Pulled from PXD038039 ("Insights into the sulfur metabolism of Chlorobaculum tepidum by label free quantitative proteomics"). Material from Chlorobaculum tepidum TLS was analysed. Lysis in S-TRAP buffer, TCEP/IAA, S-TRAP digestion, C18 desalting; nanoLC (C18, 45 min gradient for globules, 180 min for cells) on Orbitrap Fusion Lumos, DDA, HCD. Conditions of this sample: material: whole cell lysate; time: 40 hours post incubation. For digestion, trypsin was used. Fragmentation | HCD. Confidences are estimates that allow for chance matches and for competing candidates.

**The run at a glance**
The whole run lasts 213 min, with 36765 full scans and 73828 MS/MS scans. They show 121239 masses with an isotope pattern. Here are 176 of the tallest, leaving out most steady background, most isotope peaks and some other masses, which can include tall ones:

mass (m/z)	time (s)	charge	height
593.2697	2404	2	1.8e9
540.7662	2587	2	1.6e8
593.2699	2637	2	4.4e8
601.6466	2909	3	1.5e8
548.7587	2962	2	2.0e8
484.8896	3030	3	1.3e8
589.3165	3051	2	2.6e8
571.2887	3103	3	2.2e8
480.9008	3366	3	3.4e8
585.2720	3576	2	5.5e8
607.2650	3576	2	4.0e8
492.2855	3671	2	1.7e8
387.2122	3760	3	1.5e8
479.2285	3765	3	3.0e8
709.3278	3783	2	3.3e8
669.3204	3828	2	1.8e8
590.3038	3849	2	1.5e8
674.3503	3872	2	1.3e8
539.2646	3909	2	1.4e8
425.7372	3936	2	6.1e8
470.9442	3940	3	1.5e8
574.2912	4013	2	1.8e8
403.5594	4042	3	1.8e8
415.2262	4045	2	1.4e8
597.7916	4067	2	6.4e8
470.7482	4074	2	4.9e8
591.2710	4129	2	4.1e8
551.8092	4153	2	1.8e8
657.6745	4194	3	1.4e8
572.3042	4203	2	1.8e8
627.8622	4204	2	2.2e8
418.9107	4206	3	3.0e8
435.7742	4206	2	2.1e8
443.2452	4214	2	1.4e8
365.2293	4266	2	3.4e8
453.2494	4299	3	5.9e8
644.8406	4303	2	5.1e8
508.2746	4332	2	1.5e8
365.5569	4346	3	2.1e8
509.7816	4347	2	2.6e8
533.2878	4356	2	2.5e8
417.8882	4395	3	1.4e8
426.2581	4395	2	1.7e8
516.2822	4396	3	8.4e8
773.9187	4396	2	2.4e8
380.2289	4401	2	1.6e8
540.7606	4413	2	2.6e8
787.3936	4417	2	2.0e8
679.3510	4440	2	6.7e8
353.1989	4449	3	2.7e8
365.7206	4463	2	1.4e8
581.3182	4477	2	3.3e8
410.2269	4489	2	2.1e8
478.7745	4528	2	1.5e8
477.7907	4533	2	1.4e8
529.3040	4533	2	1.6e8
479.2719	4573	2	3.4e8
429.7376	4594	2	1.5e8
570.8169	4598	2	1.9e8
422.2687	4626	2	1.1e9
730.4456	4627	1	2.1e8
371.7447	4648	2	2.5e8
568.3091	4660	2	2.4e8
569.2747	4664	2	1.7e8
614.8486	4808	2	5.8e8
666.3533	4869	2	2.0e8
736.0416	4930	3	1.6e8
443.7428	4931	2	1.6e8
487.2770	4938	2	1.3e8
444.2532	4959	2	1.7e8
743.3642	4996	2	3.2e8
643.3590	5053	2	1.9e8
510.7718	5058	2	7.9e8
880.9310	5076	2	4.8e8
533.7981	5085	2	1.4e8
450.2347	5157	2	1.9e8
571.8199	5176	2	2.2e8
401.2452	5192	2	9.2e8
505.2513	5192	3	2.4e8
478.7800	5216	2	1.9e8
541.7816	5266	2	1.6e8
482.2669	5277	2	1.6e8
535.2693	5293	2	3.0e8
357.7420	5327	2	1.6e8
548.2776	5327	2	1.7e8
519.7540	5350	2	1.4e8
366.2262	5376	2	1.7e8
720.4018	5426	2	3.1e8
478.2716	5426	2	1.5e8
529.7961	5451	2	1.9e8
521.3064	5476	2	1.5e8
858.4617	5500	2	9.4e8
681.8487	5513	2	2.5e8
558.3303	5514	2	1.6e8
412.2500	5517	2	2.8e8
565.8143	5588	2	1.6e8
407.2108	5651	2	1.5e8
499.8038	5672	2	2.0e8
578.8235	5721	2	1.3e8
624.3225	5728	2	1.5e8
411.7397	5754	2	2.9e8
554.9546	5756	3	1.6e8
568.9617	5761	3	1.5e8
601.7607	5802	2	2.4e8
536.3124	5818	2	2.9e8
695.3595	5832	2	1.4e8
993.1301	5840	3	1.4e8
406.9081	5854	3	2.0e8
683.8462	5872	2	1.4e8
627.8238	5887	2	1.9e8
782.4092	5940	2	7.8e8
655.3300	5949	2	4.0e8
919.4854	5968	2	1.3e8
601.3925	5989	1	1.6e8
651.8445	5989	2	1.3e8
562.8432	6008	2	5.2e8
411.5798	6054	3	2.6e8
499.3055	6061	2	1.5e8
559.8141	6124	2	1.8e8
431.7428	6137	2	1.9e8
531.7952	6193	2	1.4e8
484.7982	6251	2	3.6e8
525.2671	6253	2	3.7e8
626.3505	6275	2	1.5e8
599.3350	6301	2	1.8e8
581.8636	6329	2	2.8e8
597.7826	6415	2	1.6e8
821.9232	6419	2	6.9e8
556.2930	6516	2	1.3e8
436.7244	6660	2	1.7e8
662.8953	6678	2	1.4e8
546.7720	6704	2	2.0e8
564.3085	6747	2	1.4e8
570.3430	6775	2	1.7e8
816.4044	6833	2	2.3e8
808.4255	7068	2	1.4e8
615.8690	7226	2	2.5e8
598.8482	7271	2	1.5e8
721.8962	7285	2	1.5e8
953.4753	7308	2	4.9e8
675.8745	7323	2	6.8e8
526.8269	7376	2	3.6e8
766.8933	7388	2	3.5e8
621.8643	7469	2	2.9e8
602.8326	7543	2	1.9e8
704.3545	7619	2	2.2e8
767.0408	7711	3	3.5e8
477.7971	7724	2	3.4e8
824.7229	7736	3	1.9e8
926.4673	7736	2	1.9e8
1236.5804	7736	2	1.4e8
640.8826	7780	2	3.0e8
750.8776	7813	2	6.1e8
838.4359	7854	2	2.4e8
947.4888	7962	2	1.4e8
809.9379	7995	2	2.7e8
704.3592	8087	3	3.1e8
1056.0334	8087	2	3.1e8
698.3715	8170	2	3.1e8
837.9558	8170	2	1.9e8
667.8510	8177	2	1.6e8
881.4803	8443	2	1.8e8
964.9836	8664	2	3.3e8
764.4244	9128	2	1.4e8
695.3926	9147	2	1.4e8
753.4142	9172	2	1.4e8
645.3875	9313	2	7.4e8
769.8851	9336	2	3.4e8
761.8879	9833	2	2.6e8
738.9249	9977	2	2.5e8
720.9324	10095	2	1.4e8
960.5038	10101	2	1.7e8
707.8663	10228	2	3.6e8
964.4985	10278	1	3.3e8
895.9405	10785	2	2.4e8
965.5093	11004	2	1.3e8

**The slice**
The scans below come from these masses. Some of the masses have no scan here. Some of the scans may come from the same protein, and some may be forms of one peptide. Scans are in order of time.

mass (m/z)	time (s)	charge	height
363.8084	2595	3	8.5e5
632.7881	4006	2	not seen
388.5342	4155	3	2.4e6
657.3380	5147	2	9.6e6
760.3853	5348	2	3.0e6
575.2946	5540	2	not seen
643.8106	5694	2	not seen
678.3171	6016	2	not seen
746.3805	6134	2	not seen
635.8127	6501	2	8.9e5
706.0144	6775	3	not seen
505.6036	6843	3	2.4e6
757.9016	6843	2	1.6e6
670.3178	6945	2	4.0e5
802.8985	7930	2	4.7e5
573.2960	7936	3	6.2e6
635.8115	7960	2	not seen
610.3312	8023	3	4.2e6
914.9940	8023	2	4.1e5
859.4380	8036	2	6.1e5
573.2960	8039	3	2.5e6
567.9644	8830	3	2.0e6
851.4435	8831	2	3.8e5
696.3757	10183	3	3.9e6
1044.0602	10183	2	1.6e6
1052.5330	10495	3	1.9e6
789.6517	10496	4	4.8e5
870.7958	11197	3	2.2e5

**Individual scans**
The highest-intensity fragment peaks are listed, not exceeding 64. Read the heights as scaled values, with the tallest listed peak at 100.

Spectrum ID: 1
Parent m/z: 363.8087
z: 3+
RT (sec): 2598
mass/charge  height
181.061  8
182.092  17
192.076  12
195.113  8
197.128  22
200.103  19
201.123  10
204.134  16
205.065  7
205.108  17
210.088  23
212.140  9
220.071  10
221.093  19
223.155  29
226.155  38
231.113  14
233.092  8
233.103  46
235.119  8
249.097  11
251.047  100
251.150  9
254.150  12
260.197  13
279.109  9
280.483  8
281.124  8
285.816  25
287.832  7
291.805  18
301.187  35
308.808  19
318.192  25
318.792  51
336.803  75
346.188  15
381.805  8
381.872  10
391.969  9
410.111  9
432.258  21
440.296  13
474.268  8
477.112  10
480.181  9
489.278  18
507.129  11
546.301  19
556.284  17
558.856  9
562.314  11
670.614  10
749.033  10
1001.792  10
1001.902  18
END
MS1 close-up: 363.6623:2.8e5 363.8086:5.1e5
Fragment annotation: no assignments
Match: no confident match

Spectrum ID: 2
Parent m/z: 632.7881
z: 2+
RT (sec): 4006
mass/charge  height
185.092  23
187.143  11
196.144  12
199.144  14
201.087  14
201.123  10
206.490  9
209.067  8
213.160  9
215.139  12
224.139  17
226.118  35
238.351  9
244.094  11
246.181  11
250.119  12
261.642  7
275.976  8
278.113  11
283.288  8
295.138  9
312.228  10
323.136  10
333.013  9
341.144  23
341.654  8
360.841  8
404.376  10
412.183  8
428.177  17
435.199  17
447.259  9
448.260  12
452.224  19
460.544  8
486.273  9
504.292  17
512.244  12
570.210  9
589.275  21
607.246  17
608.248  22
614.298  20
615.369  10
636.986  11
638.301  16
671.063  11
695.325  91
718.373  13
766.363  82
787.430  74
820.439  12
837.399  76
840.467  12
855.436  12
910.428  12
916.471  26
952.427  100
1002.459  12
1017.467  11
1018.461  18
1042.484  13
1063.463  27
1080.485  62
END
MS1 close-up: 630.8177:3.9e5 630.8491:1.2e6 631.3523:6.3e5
Fragment annotation:
- y3 +YNR, 452.224
- y4 +W, 638.301
- y5 +G, 695.325
- y6 +A, 766.363
- y7 +A, 837.399
- y8 +D, 952.427
- y9 +Q, 1080.485
- y10(2+) +P, 589.275
- b2 +SP, 185.092
- b4 +QD, 428.177
- y3-17, 435.199
- y9-17, 1063.463
- b3-18, 295.138
- internal PQ, 226.118
- internal QD, 244.094
- internal YN-28, 250.119
- internal YN, 278.113
- internal PQD, 341.144
- internal PQDA, 412.183
Match: SPQDAAGWYNR
Match probability: 99%
From: TPR domain protein (CT2075, Q8KAT0)

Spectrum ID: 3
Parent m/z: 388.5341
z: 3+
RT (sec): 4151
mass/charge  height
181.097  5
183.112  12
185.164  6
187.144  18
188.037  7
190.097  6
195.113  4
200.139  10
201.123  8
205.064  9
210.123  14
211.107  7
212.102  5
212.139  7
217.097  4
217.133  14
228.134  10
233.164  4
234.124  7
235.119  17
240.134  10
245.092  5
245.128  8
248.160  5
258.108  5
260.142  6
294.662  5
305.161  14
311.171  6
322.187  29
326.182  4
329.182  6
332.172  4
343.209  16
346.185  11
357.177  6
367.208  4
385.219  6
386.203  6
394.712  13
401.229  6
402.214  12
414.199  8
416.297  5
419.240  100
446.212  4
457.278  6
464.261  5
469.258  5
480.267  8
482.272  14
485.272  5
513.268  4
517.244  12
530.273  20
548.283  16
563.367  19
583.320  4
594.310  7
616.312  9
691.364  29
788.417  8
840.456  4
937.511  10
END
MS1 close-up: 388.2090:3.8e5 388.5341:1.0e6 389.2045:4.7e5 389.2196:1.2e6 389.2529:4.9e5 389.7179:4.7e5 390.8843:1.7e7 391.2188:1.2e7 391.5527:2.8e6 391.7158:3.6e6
Fragment annotation:
- y2 +FR, 322.187
- y3 +P, 419.240
- y3(2+), 210.123
- y4 +E, 548.283
- b2 +MK, 260.142
- b5 +EAG, 517.244
- b6 +V, 616.312
- y2-17, 305.161
- y3-18, 401.229
- y3-17, 402.214
- y4-18, 530.273
- internal AGV, 228.134
- internal EAG, 258.108
- internal KEA-18, 311.171
- internal KEA, 329.182
- internal EAGV, 357.177
- internal KEAG, 386.203
Match: MKEAGVEPFR
Match probability: 99%
From: NAD-dependent epimerase/dehydratase domain-containing protein (CT0189, Q8KFY1)

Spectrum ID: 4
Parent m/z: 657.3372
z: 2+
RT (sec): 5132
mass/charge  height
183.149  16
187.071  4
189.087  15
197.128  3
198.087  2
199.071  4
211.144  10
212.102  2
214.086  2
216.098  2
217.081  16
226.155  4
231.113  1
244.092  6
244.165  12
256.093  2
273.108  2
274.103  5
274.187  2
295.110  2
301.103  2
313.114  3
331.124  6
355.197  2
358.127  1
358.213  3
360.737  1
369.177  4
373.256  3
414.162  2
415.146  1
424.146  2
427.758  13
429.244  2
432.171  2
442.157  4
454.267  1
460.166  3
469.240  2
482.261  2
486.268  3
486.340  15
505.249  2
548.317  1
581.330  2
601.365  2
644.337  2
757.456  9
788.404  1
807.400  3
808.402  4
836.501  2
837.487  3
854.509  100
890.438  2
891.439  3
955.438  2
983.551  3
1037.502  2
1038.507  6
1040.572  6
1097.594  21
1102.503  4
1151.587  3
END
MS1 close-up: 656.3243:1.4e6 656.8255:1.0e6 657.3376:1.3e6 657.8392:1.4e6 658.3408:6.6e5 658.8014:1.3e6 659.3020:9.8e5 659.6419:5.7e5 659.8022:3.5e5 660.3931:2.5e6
Fragment annotation:
- y2 +VR, 274.187
- y3 +V, 373.256
- y4 +I, 486.340
- y5 +D, 601.365
- y7 +VG, 757.456
- y8 +P, 854.509
- y8(2+), 427.758
- y9 +E, 983.551
- y10 +G, 1040.572
- y11 +G, 1097.594
- b2 +SE, 217.081
- b3 +G, 274.103
- b4 +G, 331.124
- b5 +E, 460.166
- y8-18, 836.501
- y8-17, 837.487
- b2-18, 199.071
- b3-18, 256.093
- b4-18, 313.114
- b5-18, 442.157
- a2, 189.087
- a5, 432.171
- internal EG, 187.071
- internal PV, 197.128
- internal EGG, 244.092
- internal PVGD, 369.177
- internal PVGDI, 482.261
- internal PVGDIV, 581.330
Match: SEGGEPVGDIVVR
Match probability: 99%
From: 3-phosphoshikimate 1-carboxyvinyltransferase (aroA, Q8KB71)

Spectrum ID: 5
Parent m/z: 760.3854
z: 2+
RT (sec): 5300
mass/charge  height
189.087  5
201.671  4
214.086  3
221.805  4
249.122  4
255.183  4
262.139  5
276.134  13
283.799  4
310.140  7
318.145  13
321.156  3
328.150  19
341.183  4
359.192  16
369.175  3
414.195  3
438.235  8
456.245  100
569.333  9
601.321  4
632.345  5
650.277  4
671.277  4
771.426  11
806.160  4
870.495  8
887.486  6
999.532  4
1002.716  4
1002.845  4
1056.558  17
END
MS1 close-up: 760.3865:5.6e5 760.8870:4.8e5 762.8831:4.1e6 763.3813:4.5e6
Fragment annotation:
- y2 +DK, 262.139
- y3 +P, 359.192
- y4 +P, 456.245
- y5 +L, 569.333
- y7 +TT, 771.426
- y8 +V, 870.495
- y9 +E, 999.532
- y10 +G, 1056.558
- b2 +ST, 189.087
- b6, 650.277
- y3-18, 341.183
- y4-18, 438.235
- b3-18, 318.145
- internal TF, 249.122
- internal FQ, 276.134
- internal PPD, 310.140
- internal QGEV, 414.195
Match: STFQGEVTTLPPDK
Match probability: 99%
From: 3-phosphoshikimate 1-carboxyvinyltransferase (aroA, Q8KB71)

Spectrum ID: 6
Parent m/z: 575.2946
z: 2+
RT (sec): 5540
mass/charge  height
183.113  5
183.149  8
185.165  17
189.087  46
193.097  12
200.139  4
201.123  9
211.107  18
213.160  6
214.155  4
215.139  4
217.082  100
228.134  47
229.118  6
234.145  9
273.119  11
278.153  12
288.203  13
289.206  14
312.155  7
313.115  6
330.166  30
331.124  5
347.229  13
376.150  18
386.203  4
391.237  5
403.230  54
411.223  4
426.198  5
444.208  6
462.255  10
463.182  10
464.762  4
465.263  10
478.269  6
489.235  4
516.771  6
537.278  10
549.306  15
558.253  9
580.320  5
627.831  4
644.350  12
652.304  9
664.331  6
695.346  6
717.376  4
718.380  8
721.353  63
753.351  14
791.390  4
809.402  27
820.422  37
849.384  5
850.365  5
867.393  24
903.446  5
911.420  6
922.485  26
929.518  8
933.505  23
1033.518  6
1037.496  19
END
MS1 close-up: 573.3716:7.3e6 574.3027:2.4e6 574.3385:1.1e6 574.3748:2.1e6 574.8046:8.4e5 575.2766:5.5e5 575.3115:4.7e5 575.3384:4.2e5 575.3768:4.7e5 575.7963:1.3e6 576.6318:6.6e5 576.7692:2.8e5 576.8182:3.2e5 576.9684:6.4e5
Fragment annotation:
- y2 +MK, 278.153
- y3 +L, 391.237
- y4 +S, 478.269
- y5 +A, 549.306
- y6 +D, 664.331
- y7 +G, 721.353
- y8 +V, 820.422
- y9 +L, 933.505
- b2 +SE, 217.082
- b3 +L, 330.166
- b3-18, 312.155
- b4-18, 411.223
- a2, 189.087
- internal GDAS, 331.124
Match: SELVGDASLMK
Match probability: 99%
From: 3-phosphoshikimate 1-carboxyvinyltransferase (aroA, Q8KB71)
Probably mixed in: VQISPYDLSK, charge 2, m/z 575.31; its peaks: b2 228.134, y2 234.145, y3 347.229, y4 462.255, y7 809.402, y8 922.485

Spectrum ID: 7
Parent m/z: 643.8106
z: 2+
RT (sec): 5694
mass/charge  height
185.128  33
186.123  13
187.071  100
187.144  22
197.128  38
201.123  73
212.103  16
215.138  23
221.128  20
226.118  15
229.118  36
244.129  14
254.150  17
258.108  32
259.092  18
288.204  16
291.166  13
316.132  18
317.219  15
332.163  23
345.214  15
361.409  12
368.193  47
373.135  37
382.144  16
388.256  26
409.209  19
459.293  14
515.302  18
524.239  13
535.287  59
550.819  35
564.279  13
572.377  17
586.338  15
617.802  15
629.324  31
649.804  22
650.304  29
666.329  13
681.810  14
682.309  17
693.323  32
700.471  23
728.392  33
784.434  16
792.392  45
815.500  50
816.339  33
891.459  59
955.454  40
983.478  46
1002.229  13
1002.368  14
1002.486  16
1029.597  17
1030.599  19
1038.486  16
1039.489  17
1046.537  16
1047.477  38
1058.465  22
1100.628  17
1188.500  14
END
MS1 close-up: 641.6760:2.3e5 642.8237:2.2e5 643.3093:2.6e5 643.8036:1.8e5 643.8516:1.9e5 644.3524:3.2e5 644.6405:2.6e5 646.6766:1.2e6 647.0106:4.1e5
Fragment annotation:
- y2 +LR, 288.204
- y4 +EM[+15.9949], 564.279
- y5 +E, 693.323
- y6 +V, 792.392
- y7 +Y, 955.454
- b2 +AL, 185.128
- b3 +M[+15.9949], 332.163
- y5-64, 629.324
- y6-64, 728.392
- y7-64, 891.459
- y8-64, 1038.486
- y8-64 isotope, 1039.489
Match: ALM[+15.9949]YVEEM[+15.9949]LR
Match probability: 90%
From: NAD-dependent epimerase/dehydratase domain-containing protein (CT0189, Q8KFY1)
Probably mixed in: DAADVDKLAAGLK, charge 2, m/z 643.85; its peaks: b2 187.071, b3 258.108, y3 317.219, b4 373.135, y4 388.256, y5 459.293, y6 572.377, y7 700.471, y8 815.500, y10 1029.597, y11 1100.628

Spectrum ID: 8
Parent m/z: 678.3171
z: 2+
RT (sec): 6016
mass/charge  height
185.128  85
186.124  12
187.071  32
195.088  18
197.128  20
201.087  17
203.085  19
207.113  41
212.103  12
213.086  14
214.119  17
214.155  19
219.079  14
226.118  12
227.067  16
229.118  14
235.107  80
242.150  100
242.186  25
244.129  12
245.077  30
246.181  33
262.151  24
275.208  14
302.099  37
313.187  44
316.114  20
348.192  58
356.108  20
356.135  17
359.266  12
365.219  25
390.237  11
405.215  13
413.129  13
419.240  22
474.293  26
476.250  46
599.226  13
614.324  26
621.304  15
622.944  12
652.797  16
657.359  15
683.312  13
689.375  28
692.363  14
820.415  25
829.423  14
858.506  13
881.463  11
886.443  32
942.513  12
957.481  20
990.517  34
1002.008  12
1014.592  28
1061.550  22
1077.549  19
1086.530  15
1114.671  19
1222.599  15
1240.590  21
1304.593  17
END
Fragment annotation:
- y3 +PFR, 419.240
- y6 +AAQ, 689.375
- y7 +M, 820.415
- y9 +GI, 990.517
- y10 +A, 1061.550
Match: M[+15.9949]M[+15.9949]AGIMAAQPFR
Match probability: 90%
From: 3-phosphoshikimate 1-carboxyvinyltransferase (aroA, Q8KB71)

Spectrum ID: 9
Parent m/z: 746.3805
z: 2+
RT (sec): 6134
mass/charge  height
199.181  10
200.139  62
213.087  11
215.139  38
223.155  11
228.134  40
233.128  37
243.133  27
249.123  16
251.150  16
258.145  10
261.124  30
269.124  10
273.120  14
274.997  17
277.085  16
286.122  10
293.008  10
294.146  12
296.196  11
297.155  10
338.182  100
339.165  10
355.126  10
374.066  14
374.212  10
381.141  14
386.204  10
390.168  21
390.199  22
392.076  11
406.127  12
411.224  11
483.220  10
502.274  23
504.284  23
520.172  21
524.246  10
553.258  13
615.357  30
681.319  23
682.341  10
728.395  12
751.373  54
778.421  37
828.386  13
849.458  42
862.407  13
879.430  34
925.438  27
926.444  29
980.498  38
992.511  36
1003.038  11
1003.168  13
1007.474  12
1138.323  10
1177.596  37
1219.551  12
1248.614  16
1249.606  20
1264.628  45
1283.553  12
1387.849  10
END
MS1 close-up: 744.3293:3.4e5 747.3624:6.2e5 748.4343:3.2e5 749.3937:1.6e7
Fragment annotation:
- y2 +YR, 338.182
- y4 +AD, 524.246
- y7 +GAV, 751.373
- y8 +Q, 879.430
- y9 +L, 992.511
- y11 +GQ, 1177.596
- y12 +S, 1264.628
- b2 +NL, 228.134
- y8-17, 862.407
- b3-18, 297.155
- b5-17, 483.220
- a2, 200.139
- internal LSG, 258.145
- internal SGQ, 273.120
- internal LSGQ, 386.204
Match: NLSGQLQGAVADYR
Match probability: 99%
From: TPR domain protein (CT2075, Q8KAT0)

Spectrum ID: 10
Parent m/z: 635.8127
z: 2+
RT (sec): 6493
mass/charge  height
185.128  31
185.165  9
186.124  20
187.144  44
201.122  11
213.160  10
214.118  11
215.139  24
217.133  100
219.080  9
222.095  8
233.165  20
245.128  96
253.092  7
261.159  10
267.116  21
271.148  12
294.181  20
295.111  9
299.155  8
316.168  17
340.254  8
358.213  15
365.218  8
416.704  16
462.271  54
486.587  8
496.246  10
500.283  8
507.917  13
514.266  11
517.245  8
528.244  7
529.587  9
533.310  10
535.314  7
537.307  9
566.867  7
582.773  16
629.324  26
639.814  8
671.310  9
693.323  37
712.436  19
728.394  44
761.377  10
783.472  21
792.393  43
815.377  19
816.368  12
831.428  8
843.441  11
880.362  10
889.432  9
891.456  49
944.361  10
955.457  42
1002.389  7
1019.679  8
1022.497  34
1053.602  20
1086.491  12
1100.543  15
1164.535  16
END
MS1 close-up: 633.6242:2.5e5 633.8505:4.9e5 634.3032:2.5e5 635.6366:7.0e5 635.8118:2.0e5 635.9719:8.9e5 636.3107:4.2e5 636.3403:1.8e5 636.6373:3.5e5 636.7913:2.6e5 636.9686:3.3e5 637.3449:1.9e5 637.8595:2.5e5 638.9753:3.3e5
Compared with scan 7, the neutral mass is about 16.00 Da lighter. Shared peaks include scan 7's b2, y5, y6 and y7. Moved by the same mass: scan 7's b3 to 316.168.
Fragment annotation:
- y5, 693.323
- y6 +V, 792.393
- y7 +Y, 955.457
- y8 +M, 1086.491
- b2 +AL, 185.128
- b3 +M, 316.168
- y4-64, 500.283
- y5-64, 629.324
- y6-64, 728.394
- y7-64, 891.456
- y8-64, 1022.497
Match: ALMYVEEM[+15.9949]LR
Match probability: 90%
From: NAD-dependent epimerase/dehydratase domain-containing protein (CT0189, Q8KFY1)

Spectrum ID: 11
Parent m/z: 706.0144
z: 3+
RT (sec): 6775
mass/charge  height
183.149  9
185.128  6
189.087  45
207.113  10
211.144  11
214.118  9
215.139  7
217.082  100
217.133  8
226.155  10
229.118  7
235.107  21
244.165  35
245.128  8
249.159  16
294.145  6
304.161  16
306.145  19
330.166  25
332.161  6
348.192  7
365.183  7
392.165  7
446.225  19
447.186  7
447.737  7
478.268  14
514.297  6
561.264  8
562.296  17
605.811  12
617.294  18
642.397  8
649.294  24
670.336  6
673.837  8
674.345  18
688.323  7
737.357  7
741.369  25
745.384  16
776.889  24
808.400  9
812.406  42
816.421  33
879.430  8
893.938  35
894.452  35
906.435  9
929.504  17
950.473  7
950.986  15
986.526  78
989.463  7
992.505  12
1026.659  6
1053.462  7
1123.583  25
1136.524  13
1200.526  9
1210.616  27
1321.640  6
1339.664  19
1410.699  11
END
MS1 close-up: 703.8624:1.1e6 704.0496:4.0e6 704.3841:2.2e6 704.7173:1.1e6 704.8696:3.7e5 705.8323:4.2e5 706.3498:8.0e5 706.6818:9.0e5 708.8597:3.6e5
Fragment annotation:
- y2 +ER, 304.161
- y4 +QE, 561.264
- y5 +L, 674.345
- y6 +A, 745.384
- y7 +A, 816.421
- y8 +L, 929.504
- y9 +G, 986.526
- y10 +H, 1123.583
- y10(2+), 562.296
- y11 +S, 1210.616
- y11(2+), 605.811
- y12 +E, 1339.664
- y12(2+), 670.336
- y13 +A, 1410.699
- y14(2+) +A, 741.369
- y15(2+) +A, 776.889
- y16(2+) +A, 812.406
- y17(2+) +Y, 893.938
- y18(2+) +L, 950.473
- b2 +SE, 217.082
- b3 +L, 330.166
- y12-18, 1321.640
- b6-18, 617.294
- b7-18, 688.323
- a2, 189.087
- internal LA, 185.128
- internal YA-28, 207.113
- internal AAA, 214.118
- internal YA, 235.107
- internal YAA, 306.145
- internal LYA, 348.192
Match: SELYAAAAESHGLAALQEER
Match probability: 99%
From: NAD-dependent epimerase/dehydratase domain-containing protein (CT0189, Q8KFY1)

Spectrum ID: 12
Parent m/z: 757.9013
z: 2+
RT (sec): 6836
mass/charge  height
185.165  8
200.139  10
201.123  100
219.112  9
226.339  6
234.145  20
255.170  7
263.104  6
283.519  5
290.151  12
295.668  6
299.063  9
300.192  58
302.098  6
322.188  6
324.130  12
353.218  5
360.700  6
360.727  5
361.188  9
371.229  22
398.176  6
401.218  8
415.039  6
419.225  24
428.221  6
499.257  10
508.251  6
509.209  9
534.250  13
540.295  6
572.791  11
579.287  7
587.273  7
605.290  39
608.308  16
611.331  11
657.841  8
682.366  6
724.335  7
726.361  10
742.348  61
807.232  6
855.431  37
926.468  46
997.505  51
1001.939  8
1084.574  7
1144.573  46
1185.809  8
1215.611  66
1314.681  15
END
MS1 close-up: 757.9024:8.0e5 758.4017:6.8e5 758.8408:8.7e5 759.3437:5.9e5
Fragment annotation:
- y2 +SK, 234.145
- y4 +GQ, 419.225
- y5 +D, 534.250
- y6 +A, 605.290
- y7 +H, 742.348
- y8 +L, 855.431
- y8(2+), 428.221
- y9 +A, 926.468
- y10 +A, 997.505
- y10(2+), 499.257
- y11 +F, 1144.573
- y11(2+), 572.791
- y12 +A, 1215.611
- y12(2+), 608.308
- y13 +V, 1314.681
- y13(2+), 657.841
- b2 +SL, 201.123
- b3 +V, 300.192
- b4 +A, 371.229
- y4-18, 401.218
- y6-18, 587.273
- y7-18, 724.335
- b4-18, 353.218
- internal AF, 219.112
- internal AFA, 290.151
- internal ALH, 322.188
- internal HAD, 324.130
- internal AFAA, 361.188
Match: SLVAFAALHADGQSK
Match probability: 99%
From: 3-phosphoshikimate 1-carboxyvinyltransferase (aroA, Q8KB71)

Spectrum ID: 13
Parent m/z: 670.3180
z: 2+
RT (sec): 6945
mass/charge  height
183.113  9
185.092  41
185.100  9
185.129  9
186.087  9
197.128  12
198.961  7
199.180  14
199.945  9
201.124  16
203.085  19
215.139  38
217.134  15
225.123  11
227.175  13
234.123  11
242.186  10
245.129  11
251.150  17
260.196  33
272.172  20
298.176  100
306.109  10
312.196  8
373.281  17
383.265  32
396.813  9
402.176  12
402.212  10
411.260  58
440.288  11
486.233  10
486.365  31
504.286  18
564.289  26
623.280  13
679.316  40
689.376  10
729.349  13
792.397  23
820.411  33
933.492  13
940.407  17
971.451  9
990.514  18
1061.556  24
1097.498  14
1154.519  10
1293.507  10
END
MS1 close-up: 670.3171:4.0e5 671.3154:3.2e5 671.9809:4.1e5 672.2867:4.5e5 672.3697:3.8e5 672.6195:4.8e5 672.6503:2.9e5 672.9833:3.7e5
Fragment annotation:
- y6, 689.376
- y7 +M, 820.411
- y8 +I, 933.492
- y9 +G, 990.514
- y10 +A, 1061.556
- y3-17, 402.212
Match: M[+15.9949]MAGIMAAQPFR
Match probability: 45%
Alternatives: MM[+15.9949]AGIMAAQPFR (prob. 45%)
Localization is not certain.
From: 3-phosphoshikimate 1-carboxyvinyltransferase (aroA, Q8KB71)

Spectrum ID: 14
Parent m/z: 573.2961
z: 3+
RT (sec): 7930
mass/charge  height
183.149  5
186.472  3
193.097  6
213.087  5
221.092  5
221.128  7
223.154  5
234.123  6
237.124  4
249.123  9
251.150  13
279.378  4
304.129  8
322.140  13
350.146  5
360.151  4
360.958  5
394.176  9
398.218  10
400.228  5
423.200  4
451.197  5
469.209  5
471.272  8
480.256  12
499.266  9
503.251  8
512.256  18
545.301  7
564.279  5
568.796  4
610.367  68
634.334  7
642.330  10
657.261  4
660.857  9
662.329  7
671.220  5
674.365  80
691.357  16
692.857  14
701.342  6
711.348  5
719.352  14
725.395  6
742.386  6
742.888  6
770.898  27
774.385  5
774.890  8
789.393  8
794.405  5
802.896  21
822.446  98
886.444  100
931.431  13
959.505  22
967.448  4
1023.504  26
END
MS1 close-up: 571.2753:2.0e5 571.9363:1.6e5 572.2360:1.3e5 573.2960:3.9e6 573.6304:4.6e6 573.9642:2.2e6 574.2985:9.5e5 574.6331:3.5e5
Fragment annotation:
- y6, 674.365
- y7 +D, 789.393
- y8 +P, 886.444
- y9 +H, 1023.504
- y9(2+), 512.256
- y10(2+) +L, 568.796
- y11(2+) +F, 642.330
- y12(2+) +T, 692.857
- y13(2+) +Y, 774.385
- y14(2+) +G, 802.896
- y4-64, 400.228
- y6-64, 610.367
- y7-64, 725.395
- y8-64, 822.446
- y9-64, 959.505
- y9-64(2+), 480.256
- y9-18(2+), 503.251
- y12-64(2+), 660.857
- y13-64(2+), 742.386
- y14-64(2+), 770.898
- b5-18, 564.279
- internal GYT-18, 304.129
- internal GYT, 322.140
- internal HPD, 350.146
- internal FLH, 398.218
- internal GYTF, 469.209
- internal TFLH, 499.266
- y13-64(2+) isotope, 742.888
- y13(2+) isotope, 774.890
Match: LGYTFLHPDPLAM[+15.9949]AR
Match probability: 99%
From: NAD-dependent epimerase/dehydratase domain-containing protein (CT0189, Q8KFY1)

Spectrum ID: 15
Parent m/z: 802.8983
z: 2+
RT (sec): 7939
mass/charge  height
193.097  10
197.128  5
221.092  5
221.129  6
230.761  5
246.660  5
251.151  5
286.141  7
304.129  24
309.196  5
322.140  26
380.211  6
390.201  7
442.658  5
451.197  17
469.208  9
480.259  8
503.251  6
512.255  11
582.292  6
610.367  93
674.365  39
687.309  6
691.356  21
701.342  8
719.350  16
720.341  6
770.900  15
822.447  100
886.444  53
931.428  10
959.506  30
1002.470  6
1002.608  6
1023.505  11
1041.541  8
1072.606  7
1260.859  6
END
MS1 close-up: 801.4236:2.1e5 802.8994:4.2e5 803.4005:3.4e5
Relative to scan 14, this peptide measures about 113.08 Da lighter. Shared peaks include that scan's y6, y8, y9 and y9(2+).
Fragment annotation:
- y6, 674.365
- y8 +PD, 886.444
- y9 +H, 1023.505
- y9(2+), 512.255
- b2 +GY, 221.092
- b3 +T, 322.140
- b4 +F, 469.208
- b5 +L, 582.292
- b6 +H, 719.350
- b8 +PD, 931.428
- y6-64, 610.367
- y8-64, 822.447
- y9-64, 959.506
- y9-64(2+), 480.259
- y9-18(2+), 503.251
- b3-18, 304.129
- b4-18, 451.197
- b6-18, 701.342
- a2, 193.097
- a6, 691.356
- precursor-64(2+), 770.900
- internal LH, 251.151
Match: GYTFLHPDPLAM[+15.9949]AR
Match probability: 90%
From: NAD-dependent epimerase/dehydratase domain-containing protein (CT0189, Q8KFY1)

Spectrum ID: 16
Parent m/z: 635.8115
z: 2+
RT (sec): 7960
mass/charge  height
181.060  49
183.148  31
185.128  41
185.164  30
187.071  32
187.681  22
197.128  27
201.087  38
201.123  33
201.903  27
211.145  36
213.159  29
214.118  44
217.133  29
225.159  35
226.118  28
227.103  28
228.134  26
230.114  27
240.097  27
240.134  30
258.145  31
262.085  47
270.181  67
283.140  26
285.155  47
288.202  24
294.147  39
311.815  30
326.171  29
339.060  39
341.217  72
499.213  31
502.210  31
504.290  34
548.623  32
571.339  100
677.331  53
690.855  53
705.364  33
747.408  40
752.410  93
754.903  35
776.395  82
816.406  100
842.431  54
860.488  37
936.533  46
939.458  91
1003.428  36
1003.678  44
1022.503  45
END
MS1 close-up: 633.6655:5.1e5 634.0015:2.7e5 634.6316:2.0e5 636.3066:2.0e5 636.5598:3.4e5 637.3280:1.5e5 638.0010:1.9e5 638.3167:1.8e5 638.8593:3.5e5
Compared with scan 7, this peptide measures about 16.00 Da lighter. Shared peaks include that scan's b2 and y2. Moved by the same mass: scan 7's y5 to 677.331, y6 to 776.395, y7 to 939.458.
Fragment annotation:
- y2 +LR, 288.202
- y5 +EEM, 677.331
- y6 +V, 776.395
- y7 +Y, 939.458
- b2 +AL, 185.128
Match: ALM[+15.9949]YVEEMLR
Match probability: 90%
From: NAD-dependent epimerase/dehydratase domain-containing protein (CT0189, Q8KFY1)

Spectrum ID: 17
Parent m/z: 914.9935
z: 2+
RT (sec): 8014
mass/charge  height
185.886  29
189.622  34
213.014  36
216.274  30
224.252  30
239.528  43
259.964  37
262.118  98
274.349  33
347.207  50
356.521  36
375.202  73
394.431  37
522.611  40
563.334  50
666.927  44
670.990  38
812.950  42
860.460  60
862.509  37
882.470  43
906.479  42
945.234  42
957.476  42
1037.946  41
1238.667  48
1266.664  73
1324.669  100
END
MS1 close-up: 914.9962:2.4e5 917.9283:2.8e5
Fragment annotation:
- y4, 563.334
- y7 +PAE, 860.460
- y15(2+), 812.950
- b3 +FGG, 262.118
- b4 +L, 375.202
- b13, 1266.664
- y8-17, 957.476
- y12-17, 1324.669
- a4, 347.207
- a13, 1238.667
- precursor-17(2+), 906.479
Match: FGGLIGPGRNPAEFIQR
Match probability: 90%
From: NAD-dependent epimerase/dehydratase domain-containing protein (CT0189, Q8KFY1)

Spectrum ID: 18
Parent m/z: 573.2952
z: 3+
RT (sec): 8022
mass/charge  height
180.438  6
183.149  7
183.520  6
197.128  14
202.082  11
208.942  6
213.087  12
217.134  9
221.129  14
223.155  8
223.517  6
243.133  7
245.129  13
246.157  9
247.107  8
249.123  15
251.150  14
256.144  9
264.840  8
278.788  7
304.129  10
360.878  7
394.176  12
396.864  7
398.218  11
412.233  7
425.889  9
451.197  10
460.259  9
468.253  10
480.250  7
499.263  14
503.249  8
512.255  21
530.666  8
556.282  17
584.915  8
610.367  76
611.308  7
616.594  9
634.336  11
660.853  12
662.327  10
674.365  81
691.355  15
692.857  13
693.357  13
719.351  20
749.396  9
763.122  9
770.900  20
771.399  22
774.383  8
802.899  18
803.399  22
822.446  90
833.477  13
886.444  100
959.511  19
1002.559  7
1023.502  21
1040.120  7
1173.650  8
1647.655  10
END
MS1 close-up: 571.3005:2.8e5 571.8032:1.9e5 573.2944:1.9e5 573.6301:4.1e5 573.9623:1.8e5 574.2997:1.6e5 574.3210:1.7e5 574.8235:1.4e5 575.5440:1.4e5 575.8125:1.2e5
Same precursor as scan 14, but 2 min later. Recurring here: scan 14's y6, y8, y9, y9(2+), y12(2+), y13(2+) and y14(2+).
Fragment annotation:
- y2 +AR, 246.157
- y6, 674.365
- y8 +PD, 886.444
- y9 +H, 1023.502
- y9(2+), 512.255
- y12(2+) +TFL, 692.857
- y13(2+) +Y, 774.383
- y14(2+) +G, 802.899
- y6-64, 610.367
- y8-64, 822.446
- y9-64, 959.511
- y9-18(2+), 503.249
- y12-64(2+), 660.853
- y14-64(2+), 770.900
- internal FLH, 398.218
- internal TFLH, 499.263
- y12(2+) isotope, 693.357
- y14-64(2+) isotope, 771.399
- y14(2+) isotope, 803.399
Match: LGYTFLHPDPLAM[+15.9949]AR
Match probability: 99%
From: NAD-dependent epimerase/dehydratase domain-containing protein (CT0189, Q8KFY1)

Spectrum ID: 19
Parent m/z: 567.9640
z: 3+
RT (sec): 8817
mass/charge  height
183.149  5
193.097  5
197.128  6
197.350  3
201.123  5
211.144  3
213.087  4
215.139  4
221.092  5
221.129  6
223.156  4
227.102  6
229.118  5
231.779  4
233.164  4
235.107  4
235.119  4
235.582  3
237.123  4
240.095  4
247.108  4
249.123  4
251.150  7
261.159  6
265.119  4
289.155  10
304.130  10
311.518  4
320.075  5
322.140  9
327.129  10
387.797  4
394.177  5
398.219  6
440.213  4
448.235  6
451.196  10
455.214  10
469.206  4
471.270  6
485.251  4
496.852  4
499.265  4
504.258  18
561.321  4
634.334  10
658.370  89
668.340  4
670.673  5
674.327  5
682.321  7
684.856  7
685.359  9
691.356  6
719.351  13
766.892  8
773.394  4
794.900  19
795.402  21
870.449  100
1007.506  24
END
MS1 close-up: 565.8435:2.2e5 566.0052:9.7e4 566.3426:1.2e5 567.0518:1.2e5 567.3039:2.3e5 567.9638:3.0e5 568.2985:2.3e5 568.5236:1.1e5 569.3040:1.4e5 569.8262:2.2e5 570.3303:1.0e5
Compared with scan 18, the neutral mass is about 15.99 Da lighter. Moved by the same mass, divided by the ion's charge: scan 18's y6 to 658.370, y8 to 870.449, y9 to 1007.506, y9(2+) to 504.258, y12(2+) to 684.856.
Fragment annotation:
- y4, 448.235
- y5 +L, 561.321
- y6 +P, 658.370
- y7 +D, 773.394
- y8 +P, 870.449
- y9 +H, 1007.506
- y9(2+), 504.258
- y11(2+) +FL, 634.334
- y12(2+) +T, 684.856
- y14(2+) +GY, 794.900
- internal PL-28, 183.149
- internal GY-28, 193.097
- internal PL, 211.144
- internal PD, 213.087
- internal GY, 221.092
- internal TF-28, 221.129
- internal LH-28, 223.156
- internal FL-28, 233.164
- internal HP, 235.119
- internal YT-28, 237.123
- internal YT-18, 247.108
- internal TF, 249.123
- internal LH, 251.150
- internal FL, 261.159
- internal YT, 265.119
- internal GYT-18, 304.130
- internal GYT, 322.140
- internal FLH, 398.219
- internal GYTF, 469.206
- internal TFLH, 499.265
- y12(2+) isotope, 685.359
- y14(2+) isotope, 795.402
Match: LGYTFLHPDPLAMAR
Match probability: 99%
From: NAD-dependent epimerase/dehydratase domain-containing protein (CT0189, Q8KFY1)

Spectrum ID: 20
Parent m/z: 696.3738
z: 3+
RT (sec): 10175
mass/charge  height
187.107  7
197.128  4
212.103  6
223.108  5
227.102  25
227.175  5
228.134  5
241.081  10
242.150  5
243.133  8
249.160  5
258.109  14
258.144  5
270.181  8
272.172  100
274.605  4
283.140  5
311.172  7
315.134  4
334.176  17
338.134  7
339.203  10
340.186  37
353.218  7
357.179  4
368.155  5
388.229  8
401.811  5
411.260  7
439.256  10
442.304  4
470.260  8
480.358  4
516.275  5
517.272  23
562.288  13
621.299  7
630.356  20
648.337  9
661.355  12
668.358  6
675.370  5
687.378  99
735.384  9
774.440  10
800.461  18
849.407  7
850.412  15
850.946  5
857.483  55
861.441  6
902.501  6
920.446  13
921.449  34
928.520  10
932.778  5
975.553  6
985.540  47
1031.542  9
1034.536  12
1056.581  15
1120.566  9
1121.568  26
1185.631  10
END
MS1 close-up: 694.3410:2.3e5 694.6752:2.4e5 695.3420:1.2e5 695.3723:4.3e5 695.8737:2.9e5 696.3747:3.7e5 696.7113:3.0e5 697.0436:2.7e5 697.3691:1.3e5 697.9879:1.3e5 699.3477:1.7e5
Fragment annotation:
- y3 +NVR, 388.229
- y4 +E, 517.272
- y5 +I, 630.356
- y6 +G, 687.378
- y7 +L, 800.461
- y8 +G, 857.483
- y9 +A, 928.520
- y10 +G, 985.540
- y11 +A, 1056.581
- y12 +E, 1185.631
- b3 +VAY, 334.176
- b5 +ID, 562.288
- b6 +V, 661.355
- b7 +L, 774.440
- b8 +Q, 902.501
- b9 +E, 1031.542
- y13-18(2+), 648.337
- internal GLG, 228.134
- internal LQ, 242.150
- internal IE, 243.133
- internal QE, 258.109
- internal IEN, 357.179
- internal VLQE, 470.260
Match: VAYIDVLQEAGAGLGIENVR
Match probability: 99%
From: 3-phosphoshikimate 1-carboxyvinyltransferase (aroA, Q8KB71)
Probably mixed in: GLVSLADIFSDPR, charge 2, m/z 695.37; its peaks: b3 270.181, y2 272.172, y5 621.299, y7 849.407, y8 920.446, y10 1120.566

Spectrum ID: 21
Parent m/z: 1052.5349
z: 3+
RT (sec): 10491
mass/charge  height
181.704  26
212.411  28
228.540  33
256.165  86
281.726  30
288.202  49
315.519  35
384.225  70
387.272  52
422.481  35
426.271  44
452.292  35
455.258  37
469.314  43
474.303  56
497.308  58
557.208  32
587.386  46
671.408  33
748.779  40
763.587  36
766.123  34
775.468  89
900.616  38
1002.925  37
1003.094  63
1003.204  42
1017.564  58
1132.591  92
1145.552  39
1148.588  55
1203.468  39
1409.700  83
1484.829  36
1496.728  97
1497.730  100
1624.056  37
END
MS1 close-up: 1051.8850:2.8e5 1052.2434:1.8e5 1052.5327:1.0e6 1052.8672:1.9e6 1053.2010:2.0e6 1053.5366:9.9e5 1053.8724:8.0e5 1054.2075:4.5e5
Fragment annotation:
- y2 +LR, 288.202
- y3 +V, 387.272
- y4 +S, 474.303
- y5 +L, 587.386
- y7 +ST, 775.468
- y9 +NQ, 1017.564
- y10 +D, 1132.591
- y13 +GGY, 1409.700
- y14 +S, 1496.728
- b3 +AAL, 256.165
- b5 +IG, 426.271
- b6 +A, 497.308
- y6-17, 671.408
- a6, 469.314
- y14 isotope, 1497.730
Match: AALIGALAEGTTEISNFSGGYDNQSTLSVLR
Match probability: 90%
From: 3-phosphoshikimate 1-carboxyvinyltransferase (aroA, Q8KB71)

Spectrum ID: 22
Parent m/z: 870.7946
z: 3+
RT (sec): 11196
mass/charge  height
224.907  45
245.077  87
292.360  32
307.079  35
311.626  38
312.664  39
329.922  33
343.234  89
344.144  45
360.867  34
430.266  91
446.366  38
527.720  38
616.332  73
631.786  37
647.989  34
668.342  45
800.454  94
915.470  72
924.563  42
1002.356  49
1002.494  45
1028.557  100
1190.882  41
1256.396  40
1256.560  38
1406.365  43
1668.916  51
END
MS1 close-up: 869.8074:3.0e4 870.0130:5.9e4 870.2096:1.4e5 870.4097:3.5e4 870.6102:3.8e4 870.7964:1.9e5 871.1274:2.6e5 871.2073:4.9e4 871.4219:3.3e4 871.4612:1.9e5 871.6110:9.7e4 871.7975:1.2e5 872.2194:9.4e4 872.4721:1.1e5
Fragment annotation:
- y3 +PVK, 343.234
- y4 +S, 430.266
- y6 +AD, 616.332
- y8 +AL, 800.454
- y9 +D, 915.470
- y10 +I, 1028.557
- b2 +ED, 245.077
- b3 +V, 344.144
Match: EDVVEYHVGQISLLIDALADSPVK
Match probability: 90%
From: NAD-dependent epimerase/dehydratase domain-containing protein (CT0189, Q8KFY1)

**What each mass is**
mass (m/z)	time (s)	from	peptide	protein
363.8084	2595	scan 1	unknown	-
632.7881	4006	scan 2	SPQDAAGWYNR	TPR domain protein (Q8KAT0)
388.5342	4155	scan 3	MKEAGVEPFR	NAD-dependent epimerase/dehydratase domain-containing protein (Q8KFY1)
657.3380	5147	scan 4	SEGGEPVGDIVVR	aroA
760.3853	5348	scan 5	STFQGEVTTLPPDK	aroA
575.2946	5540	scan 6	SELVGDASLMK	aroA
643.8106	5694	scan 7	ALM[+15.9949]YVEEM[+15.9949]LR	NAD-dependent epimerase/dehydratase domain-containing protein (Q8KFY1)
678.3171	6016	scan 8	M[+15.9949]M[+15.9949]AGIMAAQPFR	aroA
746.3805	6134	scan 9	NLSGQLQGAVADYR	TPR domain protein (Q8KAT0)
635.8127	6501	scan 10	ALMYVEEM[+15.9949]LR	NAD-dependent epimerase/dehydratase domain-containing protein (Q8KFY1)
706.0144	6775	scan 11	SELYAAAAESHGLAALQEER	NAD-dependent epimerase/dehydratase domain-containing protein (Q8KFY1)
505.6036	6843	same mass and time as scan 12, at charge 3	SLVAFAALHADGQSK	aroA
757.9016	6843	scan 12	SLVAFAALHADGQSK	aroA
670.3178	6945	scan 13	M[+15.9949]MAGIMAAQPFR (site uncertain)	aroA
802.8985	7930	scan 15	GYTFLHPDPLAM[+15.9949]AR	NAD-dependent epimerase/dehydratase domain-containing protein (Q8KFY1)
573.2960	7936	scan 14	LGYTFLHPDPLAM[+15.9949]AR	NAD-dependent epimerase/dehydratase domain-containing protein (Q8KFY1)
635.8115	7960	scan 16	ALM[+15.9949]YVEEMLR	NAD-dependent epimerase/dehydratase domain-containing protein (Q8KFY1)
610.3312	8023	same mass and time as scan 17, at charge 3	FGGLIGPGRNPAEFIQR	NAD-dependent epimerase/dehydratase domain-containing protein (Q8KFY1)
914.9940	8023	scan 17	FGGLIGPGRNPAEFIQR	NAD-dependent epimerase/dehydratase domain-containing protein (Q8KFY1)
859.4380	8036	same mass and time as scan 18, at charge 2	LGYTFLHPDPLAM[+15.9949]AR	NAD-dependent epimerase/dehydratase domain-containing protein (Q8KFY1)
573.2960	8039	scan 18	LGYTFLHPDPLAM[+15.9949]AR	NAD-dependent epimerase/dehydratase domain-containing protein (Q8KFY1)
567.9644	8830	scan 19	LGYTFLHPDPLAMAR	NAD-dependent epimerase/dehydratase domain-containing protein (Q8KFY1)
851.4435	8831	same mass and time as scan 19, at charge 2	LGYTFLHPDPLAMAR	NAD-dependent epimerase/dehydratase domain-containing protein (Q8KFY1)
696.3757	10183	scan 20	VAYIDVLQEAGAGLGIENVR	aroA
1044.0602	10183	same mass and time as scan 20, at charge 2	VAYIDVLQEAGAGLGIENVR	aroA
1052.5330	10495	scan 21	AALIGALAEGTTEISNFSGGYDNQSTLSVLR	aroA
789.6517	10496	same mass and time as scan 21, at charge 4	AALIGALAEGTTEISNFSGGYDNQSTLSVLR	aroA
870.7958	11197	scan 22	EDVVEYHVGQISLLIDALADSPVK	NAD-dependent epimerase/dehydratase domain-containing protein (Q8KFY1)

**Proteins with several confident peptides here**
- Scans 2 and 9: 2 peptides of TPR domain protein (CT2075, Q8KAT0). These scans cover residues 157-170 and 244-254 of its 297 residues.
- Scans 3, 7, 10, 11, 14, 15, 16, 17, 18, 19 and 22: 7 peptides of NAD-dependent epimerase/dehydratase domain-containing protein (CT0189, Q8KFY1). These scans cover residues 42-51, 81-104, 140-149, 161-177, 224-243 and 261-275 of its 278 residues.
- Scans 4, 5, 6, 8, 12, 13, 20 and 21: 7 peptides of 3-phosphoshikimate 1-carboxyvinyltransferase (aroA, Q8KB71). These scans cover residues 2-15, 21-51, 101-123, 174-188 and 266-298 of its 434 residues.